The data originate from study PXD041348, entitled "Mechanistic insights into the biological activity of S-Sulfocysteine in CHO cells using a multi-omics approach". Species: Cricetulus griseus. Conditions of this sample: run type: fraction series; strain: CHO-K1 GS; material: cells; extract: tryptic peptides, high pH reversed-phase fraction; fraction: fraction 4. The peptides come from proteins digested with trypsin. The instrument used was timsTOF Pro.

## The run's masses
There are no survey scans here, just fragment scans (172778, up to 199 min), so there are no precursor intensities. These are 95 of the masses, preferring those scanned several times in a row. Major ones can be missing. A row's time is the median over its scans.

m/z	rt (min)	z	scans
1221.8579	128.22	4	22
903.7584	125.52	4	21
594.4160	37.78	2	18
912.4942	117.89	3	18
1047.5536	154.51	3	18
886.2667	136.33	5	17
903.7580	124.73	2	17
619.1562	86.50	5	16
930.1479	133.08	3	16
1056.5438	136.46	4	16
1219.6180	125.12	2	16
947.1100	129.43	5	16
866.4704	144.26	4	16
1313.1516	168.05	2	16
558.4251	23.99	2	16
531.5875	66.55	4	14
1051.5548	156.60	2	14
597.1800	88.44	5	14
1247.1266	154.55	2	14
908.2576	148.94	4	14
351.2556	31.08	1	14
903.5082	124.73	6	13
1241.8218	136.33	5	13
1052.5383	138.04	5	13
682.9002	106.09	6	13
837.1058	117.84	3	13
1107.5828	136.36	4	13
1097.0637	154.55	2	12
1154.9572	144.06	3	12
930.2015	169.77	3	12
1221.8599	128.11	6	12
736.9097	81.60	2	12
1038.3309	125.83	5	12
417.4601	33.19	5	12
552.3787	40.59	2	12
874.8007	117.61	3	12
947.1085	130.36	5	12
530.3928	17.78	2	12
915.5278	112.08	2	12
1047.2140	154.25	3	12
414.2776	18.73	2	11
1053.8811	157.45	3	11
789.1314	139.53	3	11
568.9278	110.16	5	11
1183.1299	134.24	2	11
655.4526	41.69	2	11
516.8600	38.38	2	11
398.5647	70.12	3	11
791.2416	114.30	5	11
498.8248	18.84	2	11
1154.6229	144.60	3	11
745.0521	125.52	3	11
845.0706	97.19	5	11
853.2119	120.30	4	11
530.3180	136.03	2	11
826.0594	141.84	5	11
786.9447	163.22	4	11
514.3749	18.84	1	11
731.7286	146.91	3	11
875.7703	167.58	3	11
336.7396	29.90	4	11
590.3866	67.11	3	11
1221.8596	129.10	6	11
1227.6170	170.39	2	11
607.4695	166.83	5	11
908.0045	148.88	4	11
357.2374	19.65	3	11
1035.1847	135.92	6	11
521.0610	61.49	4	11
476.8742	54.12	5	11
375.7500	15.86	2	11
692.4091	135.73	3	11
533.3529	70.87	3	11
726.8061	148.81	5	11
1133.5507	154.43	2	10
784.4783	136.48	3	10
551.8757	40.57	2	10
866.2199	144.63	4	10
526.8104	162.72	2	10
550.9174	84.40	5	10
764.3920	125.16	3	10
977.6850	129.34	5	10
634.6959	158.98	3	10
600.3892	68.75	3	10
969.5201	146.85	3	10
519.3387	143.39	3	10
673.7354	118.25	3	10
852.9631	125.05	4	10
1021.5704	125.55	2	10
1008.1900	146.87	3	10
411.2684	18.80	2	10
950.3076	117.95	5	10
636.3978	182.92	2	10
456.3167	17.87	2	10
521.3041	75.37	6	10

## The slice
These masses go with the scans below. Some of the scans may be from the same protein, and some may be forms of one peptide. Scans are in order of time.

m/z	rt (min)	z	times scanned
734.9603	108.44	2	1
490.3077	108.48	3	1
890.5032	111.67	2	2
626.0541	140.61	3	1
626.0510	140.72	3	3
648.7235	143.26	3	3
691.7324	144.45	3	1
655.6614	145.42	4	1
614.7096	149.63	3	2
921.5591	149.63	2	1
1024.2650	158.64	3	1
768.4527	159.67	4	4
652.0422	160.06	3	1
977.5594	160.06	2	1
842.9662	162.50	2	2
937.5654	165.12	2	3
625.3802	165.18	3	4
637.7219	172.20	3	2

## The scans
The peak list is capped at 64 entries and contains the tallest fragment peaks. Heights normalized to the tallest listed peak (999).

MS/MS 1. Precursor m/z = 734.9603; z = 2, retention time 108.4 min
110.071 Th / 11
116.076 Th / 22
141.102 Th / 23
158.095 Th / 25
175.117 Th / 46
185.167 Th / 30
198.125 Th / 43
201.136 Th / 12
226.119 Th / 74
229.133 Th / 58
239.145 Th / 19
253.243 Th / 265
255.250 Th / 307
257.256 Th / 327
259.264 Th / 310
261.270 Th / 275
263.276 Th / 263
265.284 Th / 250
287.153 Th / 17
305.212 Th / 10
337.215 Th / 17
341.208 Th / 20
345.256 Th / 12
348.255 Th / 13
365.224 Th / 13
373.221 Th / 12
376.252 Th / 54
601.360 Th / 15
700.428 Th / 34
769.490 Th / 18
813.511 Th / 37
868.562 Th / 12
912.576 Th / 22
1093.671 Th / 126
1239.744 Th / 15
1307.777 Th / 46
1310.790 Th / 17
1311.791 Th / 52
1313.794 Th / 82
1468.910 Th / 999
Sequence: [TMTpro]-APQVLVLAPTR
P(correct): 90%
Assignments:
ion	m/z
y1	175.117
y3	373.221
y7	769.490
y8	868.562
y10	1093.671
b1	376.252
b3	601.360
b4	700.428
b5	813.511
b6	912.576
y1-NH3	158.095
a1	348.255
p	1468.910
whole tag	305.212

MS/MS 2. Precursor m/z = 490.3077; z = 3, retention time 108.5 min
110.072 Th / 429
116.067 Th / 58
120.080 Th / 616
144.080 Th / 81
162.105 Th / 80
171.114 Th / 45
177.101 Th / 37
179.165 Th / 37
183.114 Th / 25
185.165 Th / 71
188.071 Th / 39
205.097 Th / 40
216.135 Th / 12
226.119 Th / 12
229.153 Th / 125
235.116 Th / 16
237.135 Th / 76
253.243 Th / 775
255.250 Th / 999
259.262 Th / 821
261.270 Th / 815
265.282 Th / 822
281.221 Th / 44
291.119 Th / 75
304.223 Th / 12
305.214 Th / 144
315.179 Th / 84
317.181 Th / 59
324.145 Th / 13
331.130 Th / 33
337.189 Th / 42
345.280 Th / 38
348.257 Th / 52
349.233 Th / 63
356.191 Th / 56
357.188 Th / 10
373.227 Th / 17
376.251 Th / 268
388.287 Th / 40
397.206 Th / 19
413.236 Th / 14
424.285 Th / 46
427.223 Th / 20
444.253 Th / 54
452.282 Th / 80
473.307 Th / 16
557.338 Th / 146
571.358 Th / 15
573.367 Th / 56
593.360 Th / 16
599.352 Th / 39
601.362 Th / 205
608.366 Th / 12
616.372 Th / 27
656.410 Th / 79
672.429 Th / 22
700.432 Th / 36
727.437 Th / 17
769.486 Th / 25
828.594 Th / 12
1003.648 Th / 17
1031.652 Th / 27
The same neutral mass as scan 1, in a different charge state and at about the same time. The peaks in common include scan 1's b1, b3, b4 and y7.
Sequence: [TMTpro]-APQVLVLAPTR
P(correct): 90%
Assignments:
ion	m/z
y4	444.253
y5	557.338
y6	656.410
y7	769.486
b1	376.251
b2	473.307
b3	601.362
b4	700.432
y3-NH3	356.191
y4-NH3	427.223
a1	348.257
a3	573.367
whole tag	305.214

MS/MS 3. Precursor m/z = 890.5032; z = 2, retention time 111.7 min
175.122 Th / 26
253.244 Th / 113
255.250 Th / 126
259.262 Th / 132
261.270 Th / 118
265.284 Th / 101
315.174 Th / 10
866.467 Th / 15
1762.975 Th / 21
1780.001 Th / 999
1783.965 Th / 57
Sequence: [TMTpro]-NGSFGVLVATNVAAR
P(correct): 60%
Assignments:
ion	m/z
y1	175.122
b6	866.467
p	1780.001

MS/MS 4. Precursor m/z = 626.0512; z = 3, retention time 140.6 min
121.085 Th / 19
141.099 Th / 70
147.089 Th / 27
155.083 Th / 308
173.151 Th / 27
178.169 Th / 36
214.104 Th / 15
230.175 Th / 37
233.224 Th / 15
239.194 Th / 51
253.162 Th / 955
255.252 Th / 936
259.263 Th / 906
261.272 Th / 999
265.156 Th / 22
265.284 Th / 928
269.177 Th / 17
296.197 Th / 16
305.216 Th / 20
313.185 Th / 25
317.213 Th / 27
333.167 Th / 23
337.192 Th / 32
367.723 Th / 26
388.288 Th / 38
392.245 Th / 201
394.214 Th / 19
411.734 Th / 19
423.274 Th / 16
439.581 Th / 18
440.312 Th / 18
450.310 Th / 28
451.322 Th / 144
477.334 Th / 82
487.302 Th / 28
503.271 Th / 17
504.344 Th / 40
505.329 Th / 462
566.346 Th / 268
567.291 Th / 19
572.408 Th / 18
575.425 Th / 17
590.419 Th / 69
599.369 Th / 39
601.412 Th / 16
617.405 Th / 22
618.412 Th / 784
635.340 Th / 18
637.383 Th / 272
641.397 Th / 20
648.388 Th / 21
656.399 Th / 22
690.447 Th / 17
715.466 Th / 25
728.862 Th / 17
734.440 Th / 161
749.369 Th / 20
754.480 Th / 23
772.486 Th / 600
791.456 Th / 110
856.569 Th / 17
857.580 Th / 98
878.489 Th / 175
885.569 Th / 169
Sequence: [TMTpro]-SLLPGLLSGPADK[TMTpro]
P(correct): 99%
Assignments:
ion	m/z
y1	451.322
y2	566.346
y3	637.383
y4	734.440
y4(2+)	367.723
y5	791.456
y6	878.489
b1	392.245
b2	505.329
b3	618.412
b4	715.466
b5	772.486
b6	885.569
b5-H2O	754.480
a2	477.334
a3	590.419
a6	857.580
whole tag	305.216

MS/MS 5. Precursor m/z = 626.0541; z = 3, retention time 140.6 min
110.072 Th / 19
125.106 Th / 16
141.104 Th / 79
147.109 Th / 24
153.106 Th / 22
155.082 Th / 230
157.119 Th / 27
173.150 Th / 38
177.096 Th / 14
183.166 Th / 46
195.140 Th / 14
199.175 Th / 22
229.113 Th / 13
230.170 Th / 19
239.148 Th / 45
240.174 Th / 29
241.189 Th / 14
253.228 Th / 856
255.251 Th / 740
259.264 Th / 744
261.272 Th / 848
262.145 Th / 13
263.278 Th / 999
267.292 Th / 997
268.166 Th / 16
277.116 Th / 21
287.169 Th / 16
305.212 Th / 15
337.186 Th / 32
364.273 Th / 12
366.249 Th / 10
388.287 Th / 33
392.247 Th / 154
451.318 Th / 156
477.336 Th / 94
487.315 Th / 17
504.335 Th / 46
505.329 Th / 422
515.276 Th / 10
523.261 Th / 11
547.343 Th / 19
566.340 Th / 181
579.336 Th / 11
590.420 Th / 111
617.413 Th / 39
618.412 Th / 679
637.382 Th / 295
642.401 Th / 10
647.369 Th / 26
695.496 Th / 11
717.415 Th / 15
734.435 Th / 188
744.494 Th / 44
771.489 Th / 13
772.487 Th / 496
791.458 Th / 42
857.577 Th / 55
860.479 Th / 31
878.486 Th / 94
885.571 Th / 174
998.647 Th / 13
The same precursor as scan 4 and at about the same time. Shared peaks include that scan's b5, b6, y1, y2, y3, y4, y5 and y6.
Sequence: [TMTpro]-SLLPGLLSGPADK[TMTpro]
P(correct): 99%
Assignments:
ion	m/z
y1	451.318
y2	566.340
y3	637.382
y4	734.435
y5	791.458
y6	878.486
b1	392.247
b2	505.329
b3	618.412
b5	772.487
b6	885.571
b7	998.647
y4-NH3	717.415
y6-H2O	860.479
b2-H2O	487.315
a2	477.336
a3	590.420
a5	744.494
a6	857.577
internal LPG	268.166
whole tag	305.212

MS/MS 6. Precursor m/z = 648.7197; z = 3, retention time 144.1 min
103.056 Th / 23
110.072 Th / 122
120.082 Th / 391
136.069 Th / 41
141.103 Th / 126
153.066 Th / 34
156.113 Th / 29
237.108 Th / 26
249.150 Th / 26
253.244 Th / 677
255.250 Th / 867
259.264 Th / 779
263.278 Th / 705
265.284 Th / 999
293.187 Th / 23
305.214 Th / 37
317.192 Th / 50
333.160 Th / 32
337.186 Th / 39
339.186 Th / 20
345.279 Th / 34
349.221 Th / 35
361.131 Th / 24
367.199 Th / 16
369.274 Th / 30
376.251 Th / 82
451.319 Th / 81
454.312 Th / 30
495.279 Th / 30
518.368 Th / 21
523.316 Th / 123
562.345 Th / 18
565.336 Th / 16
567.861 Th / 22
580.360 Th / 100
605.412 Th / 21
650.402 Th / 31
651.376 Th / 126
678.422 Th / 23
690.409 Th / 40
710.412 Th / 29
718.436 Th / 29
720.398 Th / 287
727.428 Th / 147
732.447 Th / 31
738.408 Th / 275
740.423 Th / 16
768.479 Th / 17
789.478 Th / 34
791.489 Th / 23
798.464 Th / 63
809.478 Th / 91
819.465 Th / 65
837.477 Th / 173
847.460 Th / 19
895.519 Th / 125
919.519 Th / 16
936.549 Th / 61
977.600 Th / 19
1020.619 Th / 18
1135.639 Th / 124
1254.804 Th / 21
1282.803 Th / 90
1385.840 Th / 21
Sequence: [TMTpro]-AFQSVVLPAFEK[TMTpro]
P(correct): 99%
Assignments:
ion	m/z
y1	451.319
y2	580.360
y3	727.428
y4	798.464
y5	895.519
b1	376.251
b2	523.316
b3	651.376
b4	738.408
b5	837.477
b6	936.549
y2-H2O	562.345
b4-H2O	720.398
b5-H2O	819.465
b6-NH3	919.519
a4	710.412
a5	809.478
Imm-F	120.082
whole tag	305.214

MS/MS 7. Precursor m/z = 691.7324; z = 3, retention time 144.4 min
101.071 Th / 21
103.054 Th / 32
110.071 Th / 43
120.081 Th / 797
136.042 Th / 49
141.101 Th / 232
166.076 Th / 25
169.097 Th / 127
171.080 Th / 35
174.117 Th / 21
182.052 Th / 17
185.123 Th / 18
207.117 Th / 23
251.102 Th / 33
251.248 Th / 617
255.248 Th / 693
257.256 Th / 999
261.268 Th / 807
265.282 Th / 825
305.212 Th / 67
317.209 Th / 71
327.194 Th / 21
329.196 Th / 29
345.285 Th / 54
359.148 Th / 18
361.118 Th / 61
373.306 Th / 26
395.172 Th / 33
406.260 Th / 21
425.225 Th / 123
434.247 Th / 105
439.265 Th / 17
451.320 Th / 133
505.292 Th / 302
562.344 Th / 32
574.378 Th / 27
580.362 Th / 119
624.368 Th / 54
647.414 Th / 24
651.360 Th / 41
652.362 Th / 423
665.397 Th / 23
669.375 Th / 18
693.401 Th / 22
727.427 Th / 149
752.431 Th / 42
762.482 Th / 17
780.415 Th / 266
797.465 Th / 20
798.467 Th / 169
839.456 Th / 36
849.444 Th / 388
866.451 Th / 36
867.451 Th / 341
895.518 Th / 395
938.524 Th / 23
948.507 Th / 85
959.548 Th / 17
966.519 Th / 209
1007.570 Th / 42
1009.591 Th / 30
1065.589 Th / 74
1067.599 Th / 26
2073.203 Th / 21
Compared with scan 6, this peptide measures about 129.04 Da heavier. The peaks in common include that scan's y1, y2, y3, y4 and y5. Moved by the same mass: that scan's b1 to 505.292 (b2 here), b2 to 652.362 (b3 here), b3 to 780.415 (b4 here), b4 to 867.451 (b5 here), b5 to 966.519 (b6 here).
Sequence: [TMTpro]-EAFQSVVLPAFEK[TMTpro]
P(correct): 99%
Assignments:
ion	m/z
y1	451.320
y2	580.362
y3	727.427
y4	798.467
y5	895.518
b2	505.292
b3	652.362
b4	780.415
b5	867.451
b6	966.519
b7	1065.589
y2-H2O	562.344
b5-H2O	849.444
b6-H2O	948.507
a1	406.260
a3	624.368
a5	839.456
a6	938.524
internal PA-CO	141.101
internal PA	169.097
Imm-Q	101.071
Imm-F	120.081
whole tag	305.212

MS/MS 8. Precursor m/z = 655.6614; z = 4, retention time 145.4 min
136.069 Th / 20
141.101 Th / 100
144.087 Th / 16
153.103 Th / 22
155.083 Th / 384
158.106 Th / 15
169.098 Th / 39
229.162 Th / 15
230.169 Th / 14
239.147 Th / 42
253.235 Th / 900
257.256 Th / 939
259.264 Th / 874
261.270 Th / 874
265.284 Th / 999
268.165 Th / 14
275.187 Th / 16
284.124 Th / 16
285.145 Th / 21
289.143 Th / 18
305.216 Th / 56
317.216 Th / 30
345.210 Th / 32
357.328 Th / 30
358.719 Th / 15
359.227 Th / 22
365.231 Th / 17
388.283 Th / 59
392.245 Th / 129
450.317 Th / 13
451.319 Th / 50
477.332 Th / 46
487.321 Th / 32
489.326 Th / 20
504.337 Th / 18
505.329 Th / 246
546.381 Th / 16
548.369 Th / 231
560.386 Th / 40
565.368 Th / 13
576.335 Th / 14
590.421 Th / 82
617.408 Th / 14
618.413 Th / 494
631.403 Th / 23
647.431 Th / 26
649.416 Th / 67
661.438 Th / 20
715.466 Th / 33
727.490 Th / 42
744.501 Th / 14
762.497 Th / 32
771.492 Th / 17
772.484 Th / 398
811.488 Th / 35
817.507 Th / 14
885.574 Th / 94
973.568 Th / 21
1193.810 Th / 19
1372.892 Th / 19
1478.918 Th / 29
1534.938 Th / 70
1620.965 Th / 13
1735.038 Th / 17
Compared with scan 5, this peptide measures about 743.48 Da heavier. Shared peaks include scan 5's b1, b2, b3, b5, b6 and y1. Moved by the same mass: scan 5's y5 to 1534.938 (y9 here).
Sequence: [TMTpro]-SLLPGLLSGPADK[TMTpro]LTPK[TMTpro]
P(correct): 99%
Assignments:
ion	m/z
y1	451.319
y2	548.369
y3	649.416
y4	762.497
y9	1534.938
y10(2+)	811.488
y11	1735.038
b1	392.245
b2	505.329
b3	618.413
b4	715.466
b5	772.484
b6	885.574
y3-H2O	631.403
y4-H2O	744.501
b2-H2O	487.321
a2	477.332
a3	590.421
internal LPG	268.165
internal PAD	284.124

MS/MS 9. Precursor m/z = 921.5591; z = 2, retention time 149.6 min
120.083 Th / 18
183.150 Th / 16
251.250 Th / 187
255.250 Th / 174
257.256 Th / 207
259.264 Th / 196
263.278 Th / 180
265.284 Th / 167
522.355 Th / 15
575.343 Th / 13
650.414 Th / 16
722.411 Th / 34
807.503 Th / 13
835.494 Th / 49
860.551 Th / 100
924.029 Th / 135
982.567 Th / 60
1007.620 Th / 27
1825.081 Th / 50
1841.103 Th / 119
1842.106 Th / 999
Sequence: [TMTpro]-GVNFLFPIQAK[TMTpro]
P(correct): 90%
Assignments:
ion	m/z
y2	522.355
y3	650.414
y5	860.551
y6	1007.620
b3	575.343
b4	722.411
b5	835.494
b6	982.567
a5	807.503
p	1842.106
Imm-F	120.083

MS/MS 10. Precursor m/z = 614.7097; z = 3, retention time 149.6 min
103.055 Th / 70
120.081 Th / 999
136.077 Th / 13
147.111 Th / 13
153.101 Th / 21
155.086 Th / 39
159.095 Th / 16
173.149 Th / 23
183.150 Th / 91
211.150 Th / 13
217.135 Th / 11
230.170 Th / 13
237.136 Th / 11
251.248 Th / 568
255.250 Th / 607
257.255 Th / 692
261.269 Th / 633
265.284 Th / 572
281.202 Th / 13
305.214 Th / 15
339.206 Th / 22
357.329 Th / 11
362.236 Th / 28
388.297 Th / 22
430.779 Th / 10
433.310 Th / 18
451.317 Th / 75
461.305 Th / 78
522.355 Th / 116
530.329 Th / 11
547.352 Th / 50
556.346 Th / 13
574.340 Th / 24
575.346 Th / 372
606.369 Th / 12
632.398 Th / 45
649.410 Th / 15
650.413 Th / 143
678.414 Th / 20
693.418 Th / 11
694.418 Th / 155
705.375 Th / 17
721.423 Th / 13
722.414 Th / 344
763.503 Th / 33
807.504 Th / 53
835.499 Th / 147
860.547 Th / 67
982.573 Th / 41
Same neutral mass as scan 9, at another charge and at about the same time. The peaks in common include scan 9's b3, b4, b5, b6, y2, y3 and y5.
Sequence: [TMTpro]-GVNFLFPIQAK[TMTpro]
P(correct): 99%
Assignments:
ion	m/z
y1	451.317
y2	522.355
y3	650.413
y4	763.503
y5	860.547
y5(2+)	430.779
b1	362.236
b2	461.305
b3	575.346
b4	722.414
b5	835.499
b6	982.573
a2	433.310
a3	547.352
a4	694.418
a5	807.504
Imm-F	120.081
whole tag	305.214

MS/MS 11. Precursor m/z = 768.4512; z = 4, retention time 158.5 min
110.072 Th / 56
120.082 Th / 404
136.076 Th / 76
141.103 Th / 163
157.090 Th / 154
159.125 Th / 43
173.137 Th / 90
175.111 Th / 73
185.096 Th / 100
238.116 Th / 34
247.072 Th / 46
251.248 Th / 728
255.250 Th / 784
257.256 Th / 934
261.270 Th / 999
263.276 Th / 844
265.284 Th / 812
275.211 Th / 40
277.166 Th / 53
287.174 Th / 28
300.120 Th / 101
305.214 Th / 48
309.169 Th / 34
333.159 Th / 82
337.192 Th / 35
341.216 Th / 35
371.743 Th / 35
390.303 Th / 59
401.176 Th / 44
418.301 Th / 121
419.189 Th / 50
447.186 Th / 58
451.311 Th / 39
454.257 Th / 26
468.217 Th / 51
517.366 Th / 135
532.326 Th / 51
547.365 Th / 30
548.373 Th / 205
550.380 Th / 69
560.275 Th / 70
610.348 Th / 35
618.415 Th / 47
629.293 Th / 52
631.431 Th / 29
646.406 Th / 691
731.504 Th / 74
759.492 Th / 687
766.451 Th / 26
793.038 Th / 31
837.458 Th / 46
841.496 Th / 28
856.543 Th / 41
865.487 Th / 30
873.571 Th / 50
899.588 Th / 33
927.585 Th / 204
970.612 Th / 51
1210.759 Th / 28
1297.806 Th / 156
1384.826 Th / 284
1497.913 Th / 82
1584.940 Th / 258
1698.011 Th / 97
Sequence: [TMTpro]-IVELPAPSDFLSLSSETK[TMTpro]PK[TMTpro]
P(correct): 99%
Assignments:
ion	m/z
y1	451.311
y2	548.373
y5	1210.759
y6	1297.806
y7	1384.826
y8	1497.913
y9	1584.940
y10	1698.011
b1	418.301
b2	517.366
b3	646.406
b4	759.492
b5	856.543
b6	927.585
a1	390.303
a3	618.415
a6	899.588
internal PSD	300.120
internal PSDF	447.186
Imm-F	120.082
whole tag	305.214

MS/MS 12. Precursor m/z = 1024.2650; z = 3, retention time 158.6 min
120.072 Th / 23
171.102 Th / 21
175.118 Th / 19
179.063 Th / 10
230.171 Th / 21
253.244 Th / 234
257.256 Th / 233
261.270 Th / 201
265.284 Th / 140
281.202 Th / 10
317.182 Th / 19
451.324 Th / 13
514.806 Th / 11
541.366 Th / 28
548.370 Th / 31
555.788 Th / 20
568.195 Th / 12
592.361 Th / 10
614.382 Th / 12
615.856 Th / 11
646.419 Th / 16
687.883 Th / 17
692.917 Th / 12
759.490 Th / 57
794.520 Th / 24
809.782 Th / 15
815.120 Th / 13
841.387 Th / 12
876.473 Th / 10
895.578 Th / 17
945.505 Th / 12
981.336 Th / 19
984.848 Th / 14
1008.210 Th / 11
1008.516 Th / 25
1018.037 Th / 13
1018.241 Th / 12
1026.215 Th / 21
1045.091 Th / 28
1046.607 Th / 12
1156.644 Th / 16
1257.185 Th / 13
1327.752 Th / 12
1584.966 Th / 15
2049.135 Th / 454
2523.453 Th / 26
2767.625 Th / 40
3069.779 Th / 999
Same neutral mass as scan 11, at another charge and at about the same time. Shared peaks include scan 11's b3, b4, y2 and y9.
Sequence: [TMTpro]-IVELPAPSDFLSLSSETK[TMTpro]PK[TMTpro]
P(correct): 90%
Assignments:
ion	m/z
y1	451.324
y2	548.370
y4(2+)	541.366
y7(2+)	692.917
y9	1584.966
y16(2+)	1156.644
b3	646.419
b4	759.490
b18	2523.453

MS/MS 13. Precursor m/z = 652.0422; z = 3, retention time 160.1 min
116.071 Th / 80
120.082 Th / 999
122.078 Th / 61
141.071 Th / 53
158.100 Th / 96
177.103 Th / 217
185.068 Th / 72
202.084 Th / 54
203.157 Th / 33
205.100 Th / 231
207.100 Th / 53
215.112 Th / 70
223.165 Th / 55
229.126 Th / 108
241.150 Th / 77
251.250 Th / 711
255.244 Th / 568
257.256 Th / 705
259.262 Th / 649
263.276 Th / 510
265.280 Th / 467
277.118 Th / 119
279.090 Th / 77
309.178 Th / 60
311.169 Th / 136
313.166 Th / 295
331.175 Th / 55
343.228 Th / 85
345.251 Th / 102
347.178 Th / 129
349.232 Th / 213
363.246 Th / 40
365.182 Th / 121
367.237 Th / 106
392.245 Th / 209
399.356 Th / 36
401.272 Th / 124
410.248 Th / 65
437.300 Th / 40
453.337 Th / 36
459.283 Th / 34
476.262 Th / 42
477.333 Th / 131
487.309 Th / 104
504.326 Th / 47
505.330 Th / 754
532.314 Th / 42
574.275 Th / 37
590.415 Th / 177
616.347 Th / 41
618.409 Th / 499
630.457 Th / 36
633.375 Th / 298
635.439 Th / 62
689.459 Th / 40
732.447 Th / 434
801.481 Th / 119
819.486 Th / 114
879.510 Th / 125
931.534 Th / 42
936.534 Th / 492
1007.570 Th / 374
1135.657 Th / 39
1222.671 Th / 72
Sequence: [TMTpro]-SLINSQAGFVTMILR
P(correct): 99%
Assignments:
ion	m/z
y5	633.375
y7	879.510
y8	936.534
y9	1007.570
b1	392.245
b2	505.330
b3	618.409
b4	732.447
b5	819.486
b9	1222.671
y5-NH3	616.347
b5-H2O	801.481
a2	477.333
a3	590.415
Imm-F	120.082

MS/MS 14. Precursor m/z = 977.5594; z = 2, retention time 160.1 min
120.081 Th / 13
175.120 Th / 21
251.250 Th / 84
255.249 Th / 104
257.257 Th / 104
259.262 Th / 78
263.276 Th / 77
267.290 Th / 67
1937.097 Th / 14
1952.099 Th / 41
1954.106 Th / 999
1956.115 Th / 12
Sequence: [TMTpro]-SLINSQAGFVTMILR
P(correct): 60%
Assignments:
ion	m/z
y1	175.120
p	1954.106
Imm-F	120.081

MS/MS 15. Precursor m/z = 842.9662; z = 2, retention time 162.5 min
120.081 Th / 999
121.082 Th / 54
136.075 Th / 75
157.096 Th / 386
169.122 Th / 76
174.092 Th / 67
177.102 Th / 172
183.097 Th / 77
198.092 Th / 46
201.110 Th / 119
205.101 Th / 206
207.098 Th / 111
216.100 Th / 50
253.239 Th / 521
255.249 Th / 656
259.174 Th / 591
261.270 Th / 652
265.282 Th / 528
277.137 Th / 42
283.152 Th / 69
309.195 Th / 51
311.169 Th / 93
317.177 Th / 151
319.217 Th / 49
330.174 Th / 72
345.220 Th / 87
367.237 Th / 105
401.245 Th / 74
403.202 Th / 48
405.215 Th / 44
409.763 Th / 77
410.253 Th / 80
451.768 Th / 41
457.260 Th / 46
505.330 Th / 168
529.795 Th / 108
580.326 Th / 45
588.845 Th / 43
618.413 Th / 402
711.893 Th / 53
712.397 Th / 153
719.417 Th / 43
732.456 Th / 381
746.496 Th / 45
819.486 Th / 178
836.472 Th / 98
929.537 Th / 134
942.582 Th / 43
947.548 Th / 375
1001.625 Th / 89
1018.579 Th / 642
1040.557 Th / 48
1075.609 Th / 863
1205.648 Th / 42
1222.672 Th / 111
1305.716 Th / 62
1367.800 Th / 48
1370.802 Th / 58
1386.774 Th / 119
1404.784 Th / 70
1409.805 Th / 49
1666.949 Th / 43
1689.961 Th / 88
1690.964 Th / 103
Against scan 13, this peptide measures about 269.19 Da lighter. Shared peaks include that scan's b2, b3, b4, b5 and b9.
Sequence: [TMTpro]-SLINSQAGFVTMI
P(correct): 99%
Assignments:
ion	m/z
b2	505.330
b3	618.413
b4	732.456
b5	819.486
b6	947.548
b7	1018.579
b8	1075.609
b9	1222.672
b6-H2O	929.537
b9-NH3	1205.648
b11-H2O	1404.784
internal GFVT	405.215
Imm-F	120.081

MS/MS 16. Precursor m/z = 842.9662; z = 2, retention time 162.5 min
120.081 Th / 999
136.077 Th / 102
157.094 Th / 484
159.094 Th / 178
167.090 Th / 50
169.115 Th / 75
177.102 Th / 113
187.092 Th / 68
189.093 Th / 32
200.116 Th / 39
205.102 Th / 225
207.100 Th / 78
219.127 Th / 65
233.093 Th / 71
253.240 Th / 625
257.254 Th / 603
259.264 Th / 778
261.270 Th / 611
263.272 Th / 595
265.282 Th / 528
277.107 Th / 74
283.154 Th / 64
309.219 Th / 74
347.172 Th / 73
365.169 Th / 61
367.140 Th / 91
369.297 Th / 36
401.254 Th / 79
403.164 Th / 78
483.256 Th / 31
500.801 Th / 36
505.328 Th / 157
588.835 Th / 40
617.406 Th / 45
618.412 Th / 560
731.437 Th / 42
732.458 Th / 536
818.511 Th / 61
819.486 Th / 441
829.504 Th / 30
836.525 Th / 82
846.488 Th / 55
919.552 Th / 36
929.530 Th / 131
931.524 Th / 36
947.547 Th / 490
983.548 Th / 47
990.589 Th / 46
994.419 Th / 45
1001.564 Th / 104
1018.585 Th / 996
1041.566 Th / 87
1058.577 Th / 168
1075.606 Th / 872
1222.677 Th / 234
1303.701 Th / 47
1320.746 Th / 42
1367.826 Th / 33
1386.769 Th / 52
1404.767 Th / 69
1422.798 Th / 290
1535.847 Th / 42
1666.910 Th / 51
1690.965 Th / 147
The same precursor as scan 15 and at about the same time. Recurring here: that scan's b2, b3, b4, b5, b6, b7, b8 and b9.
Sequence: [TMTpro]-SLINSQAGFVTMI
P(correct): 99%
Assignments:
ion	m/z
b2	505.328
b3	618.412
b4	732.458
b5	819.486
b6	947.547
b7	1018.585
b8	1075.606
b9	1222.677
b11	1422.798
b6-H2O	929.530
b7-NH3	1001.564
b8-NH3	1058.577
b11-H2O	1404.767
a6	919.552
a7	990.589
internal TM-CO	205.102
internal TM	233.093
Imm-F	120.081

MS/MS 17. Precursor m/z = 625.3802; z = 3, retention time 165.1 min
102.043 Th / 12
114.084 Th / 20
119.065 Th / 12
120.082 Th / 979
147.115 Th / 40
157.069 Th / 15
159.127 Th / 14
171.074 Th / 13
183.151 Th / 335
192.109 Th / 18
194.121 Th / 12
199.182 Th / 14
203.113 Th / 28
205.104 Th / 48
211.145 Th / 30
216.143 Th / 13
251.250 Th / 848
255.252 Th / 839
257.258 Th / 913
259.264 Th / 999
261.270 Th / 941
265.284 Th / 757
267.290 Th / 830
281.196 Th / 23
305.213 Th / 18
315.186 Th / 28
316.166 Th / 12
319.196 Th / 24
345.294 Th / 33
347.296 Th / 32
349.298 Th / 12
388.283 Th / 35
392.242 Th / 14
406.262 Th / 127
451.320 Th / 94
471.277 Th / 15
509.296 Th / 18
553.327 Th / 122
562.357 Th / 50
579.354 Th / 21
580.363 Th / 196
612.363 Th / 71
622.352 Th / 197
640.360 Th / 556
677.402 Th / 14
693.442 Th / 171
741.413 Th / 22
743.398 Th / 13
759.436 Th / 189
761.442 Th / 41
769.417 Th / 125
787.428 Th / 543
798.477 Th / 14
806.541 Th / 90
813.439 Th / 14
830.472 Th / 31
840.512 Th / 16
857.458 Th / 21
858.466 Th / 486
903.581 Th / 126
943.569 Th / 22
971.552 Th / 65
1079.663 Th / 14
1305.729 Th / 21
Sequence: [TMTpro]-TFSFAIPLIEK[TMTpro]
P(correct): 99%
Assignments:
ion	m/z
y1	451.320
y2	580.363
y3	693.442
y4	806.541
y5	903.581
b1	406.262
b2	553.327
b3	640.360
b4	787.428
b5	858.466
b6	971.552
y2-H2O	562.357
b3-H2O	622.352
b4-H2O	769.417
a3	612.363
a4	759.436
a5	830.472
Imm-F	120.082
whole tag	305.213

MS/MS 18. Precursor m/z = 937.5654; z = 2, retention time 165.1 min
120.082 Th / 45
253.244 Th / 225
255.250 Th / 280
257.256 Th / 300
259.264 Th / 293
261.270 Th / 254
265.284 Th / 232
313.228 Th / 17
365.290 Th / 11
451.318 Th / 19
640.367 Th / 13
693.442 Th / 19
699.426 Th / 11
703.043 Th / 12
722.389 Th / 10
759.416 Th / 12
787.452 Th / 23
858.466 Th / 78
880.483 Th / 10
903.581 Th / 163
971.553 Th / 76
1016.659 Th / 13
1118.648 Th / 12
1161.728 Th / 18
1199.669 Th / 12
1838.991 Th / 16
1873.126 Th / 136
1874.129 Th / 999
Same neutral mass as scan 17, at another charge and at about the same time. The peaks in common include that scan's b3, b5, b6, y1, y3 and y5.
Sequence: [TMTpro]-TFSFAIPLIEK[TMTpro]
P(correct): 90%
Assignments:
ion	m/z
y1	451.318
y3	693.442
y5	903.581
y6	1016.659
b3	640.367
b5	858.466
b6	971.553
p	1874.129
Imm-F	120.082

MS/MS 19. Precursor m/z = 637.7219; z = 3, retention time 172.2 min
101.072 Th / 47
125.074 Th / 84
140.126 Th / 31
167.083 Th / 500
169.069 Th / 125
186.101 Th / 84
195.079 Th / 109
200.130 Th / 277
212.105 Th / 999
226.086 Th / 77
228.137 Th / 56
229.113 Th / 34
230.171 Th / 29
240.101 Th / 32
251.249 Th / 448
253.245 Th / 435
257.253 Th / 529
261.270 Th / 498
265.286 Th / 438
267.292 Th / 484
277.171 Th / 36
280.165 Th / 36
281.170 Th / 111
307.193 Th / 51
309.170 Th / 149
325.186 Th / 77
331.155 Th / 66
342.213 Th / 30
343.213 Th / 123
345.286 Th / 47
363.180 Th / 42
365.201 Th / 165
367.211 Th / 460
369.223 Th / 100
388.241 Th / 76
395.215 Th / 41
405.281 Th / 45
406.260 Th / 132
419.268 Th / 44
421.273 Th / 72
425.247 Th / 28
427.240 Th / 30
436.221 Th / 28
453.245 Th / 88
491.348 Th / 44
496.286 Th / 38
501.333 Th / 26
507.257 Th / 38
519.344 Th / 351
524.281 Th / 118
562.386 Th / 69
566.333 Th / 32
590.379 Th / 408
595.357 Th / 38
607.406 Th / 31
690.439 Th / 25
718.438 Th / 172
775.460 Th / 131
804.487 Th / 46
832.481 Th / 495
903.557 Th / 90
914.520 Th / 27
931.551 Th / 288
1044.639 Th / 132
Sequence: no peptide assigned

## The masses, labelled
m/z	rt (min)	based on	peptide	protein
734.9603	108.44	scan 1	[TMTpro]-APQVLVLAPTR	Nucleolar RNA helicase 2 (A0A8C2MB35)
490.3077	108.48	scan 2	[TMTpro]-APQVLVLAPTR	Nucleolar RNA helicase 2 (A0A8C2MB35)
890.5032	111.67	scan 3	[TMTpro]-NGSFGVLVATNVAAR (uncertain)	Nucleolar RNA helicase 2 (A0A8C2MB35), if the peptide is right
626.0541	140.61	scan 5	[TMTpro]-SLLPGLLSGPADK[TMTpro]	Edc4
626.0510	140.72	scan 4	[TMTpro]-SLLPGLLSGPADK[TMTpro]	Edc4
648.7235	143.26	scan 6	[TMTpro]-AFQSVVLPAFEK[TMTpro]	Edc4
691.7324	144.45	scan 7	[TMTpro]-EAFQSVVLPAFEK[TMTpro]	Edc4
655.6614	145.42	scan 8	[TMTpro]-SLLPGLLSGPADK[TMTpro]LTPK[TMTpro]	Edc4
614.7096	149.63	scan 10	[TMTpro]-GVNFLFPIQAK[TMTpro]	Nucleolar RNA helicase 2 (A0A8C2MB35)
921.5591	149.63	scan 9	[TMTpro]-GVNFLFPIQAK[TMTpro]	Nucleolar RNA helicase 2 (A0A8C2MB35)
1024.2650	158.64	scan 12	[TMTpro]-IVELPAPSDFLSLSSETK[TMTpro]PK[TMTpro]	Edc4
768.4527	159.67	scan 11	[TMTpro]-IVELPAPSDFLSLSSETK[TMTpro]PK[TMTpro]	Edc4
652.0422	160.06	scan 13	[TMTpro]-SLINSQAGFVTMILR	Nucleolar RNA helicase 2 (A0A8C2MB35)
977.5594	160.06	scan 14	[TMTpro]-SLINSQAGFVTMILR (uncertain)	Nucleolar RNA helicase 2 (A0A8C2MB35), if the peptide is right
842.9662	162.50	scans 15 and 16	[TMTpro]-SLINSQAGFVTMI	Nucleolar RNA helicase 2 (A0A8C2MB35)
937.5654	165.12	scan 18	[TMTpro]-TFSFAIPLIEK[TMTpro]	Nucleolar RNA helicase 2 (A0A8C2MB35)
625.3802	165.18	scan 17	[TMTpro]-TFSFAIPLIEK[TMTpro]	Nucleolar RNA helicase 2 (A0A8C2MB35)
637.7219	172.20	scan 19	unknown	-

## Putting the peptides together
- Scans 1, 2, 9, 10, 13, 15, 16, 17 and 18: 5 peptides of Nucleolar RNA helicase 2 (LOC100774208, A0A8C2MB35). These scans cover residues 200-210, 232-242, 255-265 and 623-637 of its 772 residues. Scans 3 and 14 may belong here too.
- Scans 4, 5, 6, 7, 8, 11 and 12: 5 peptides of Enhancer of mRNA-decapping protein 4 (Edc4, A0A9J7FMR8). These scans cover residues 576-595, 697-713 and 1135-1147 of its 1420 residues.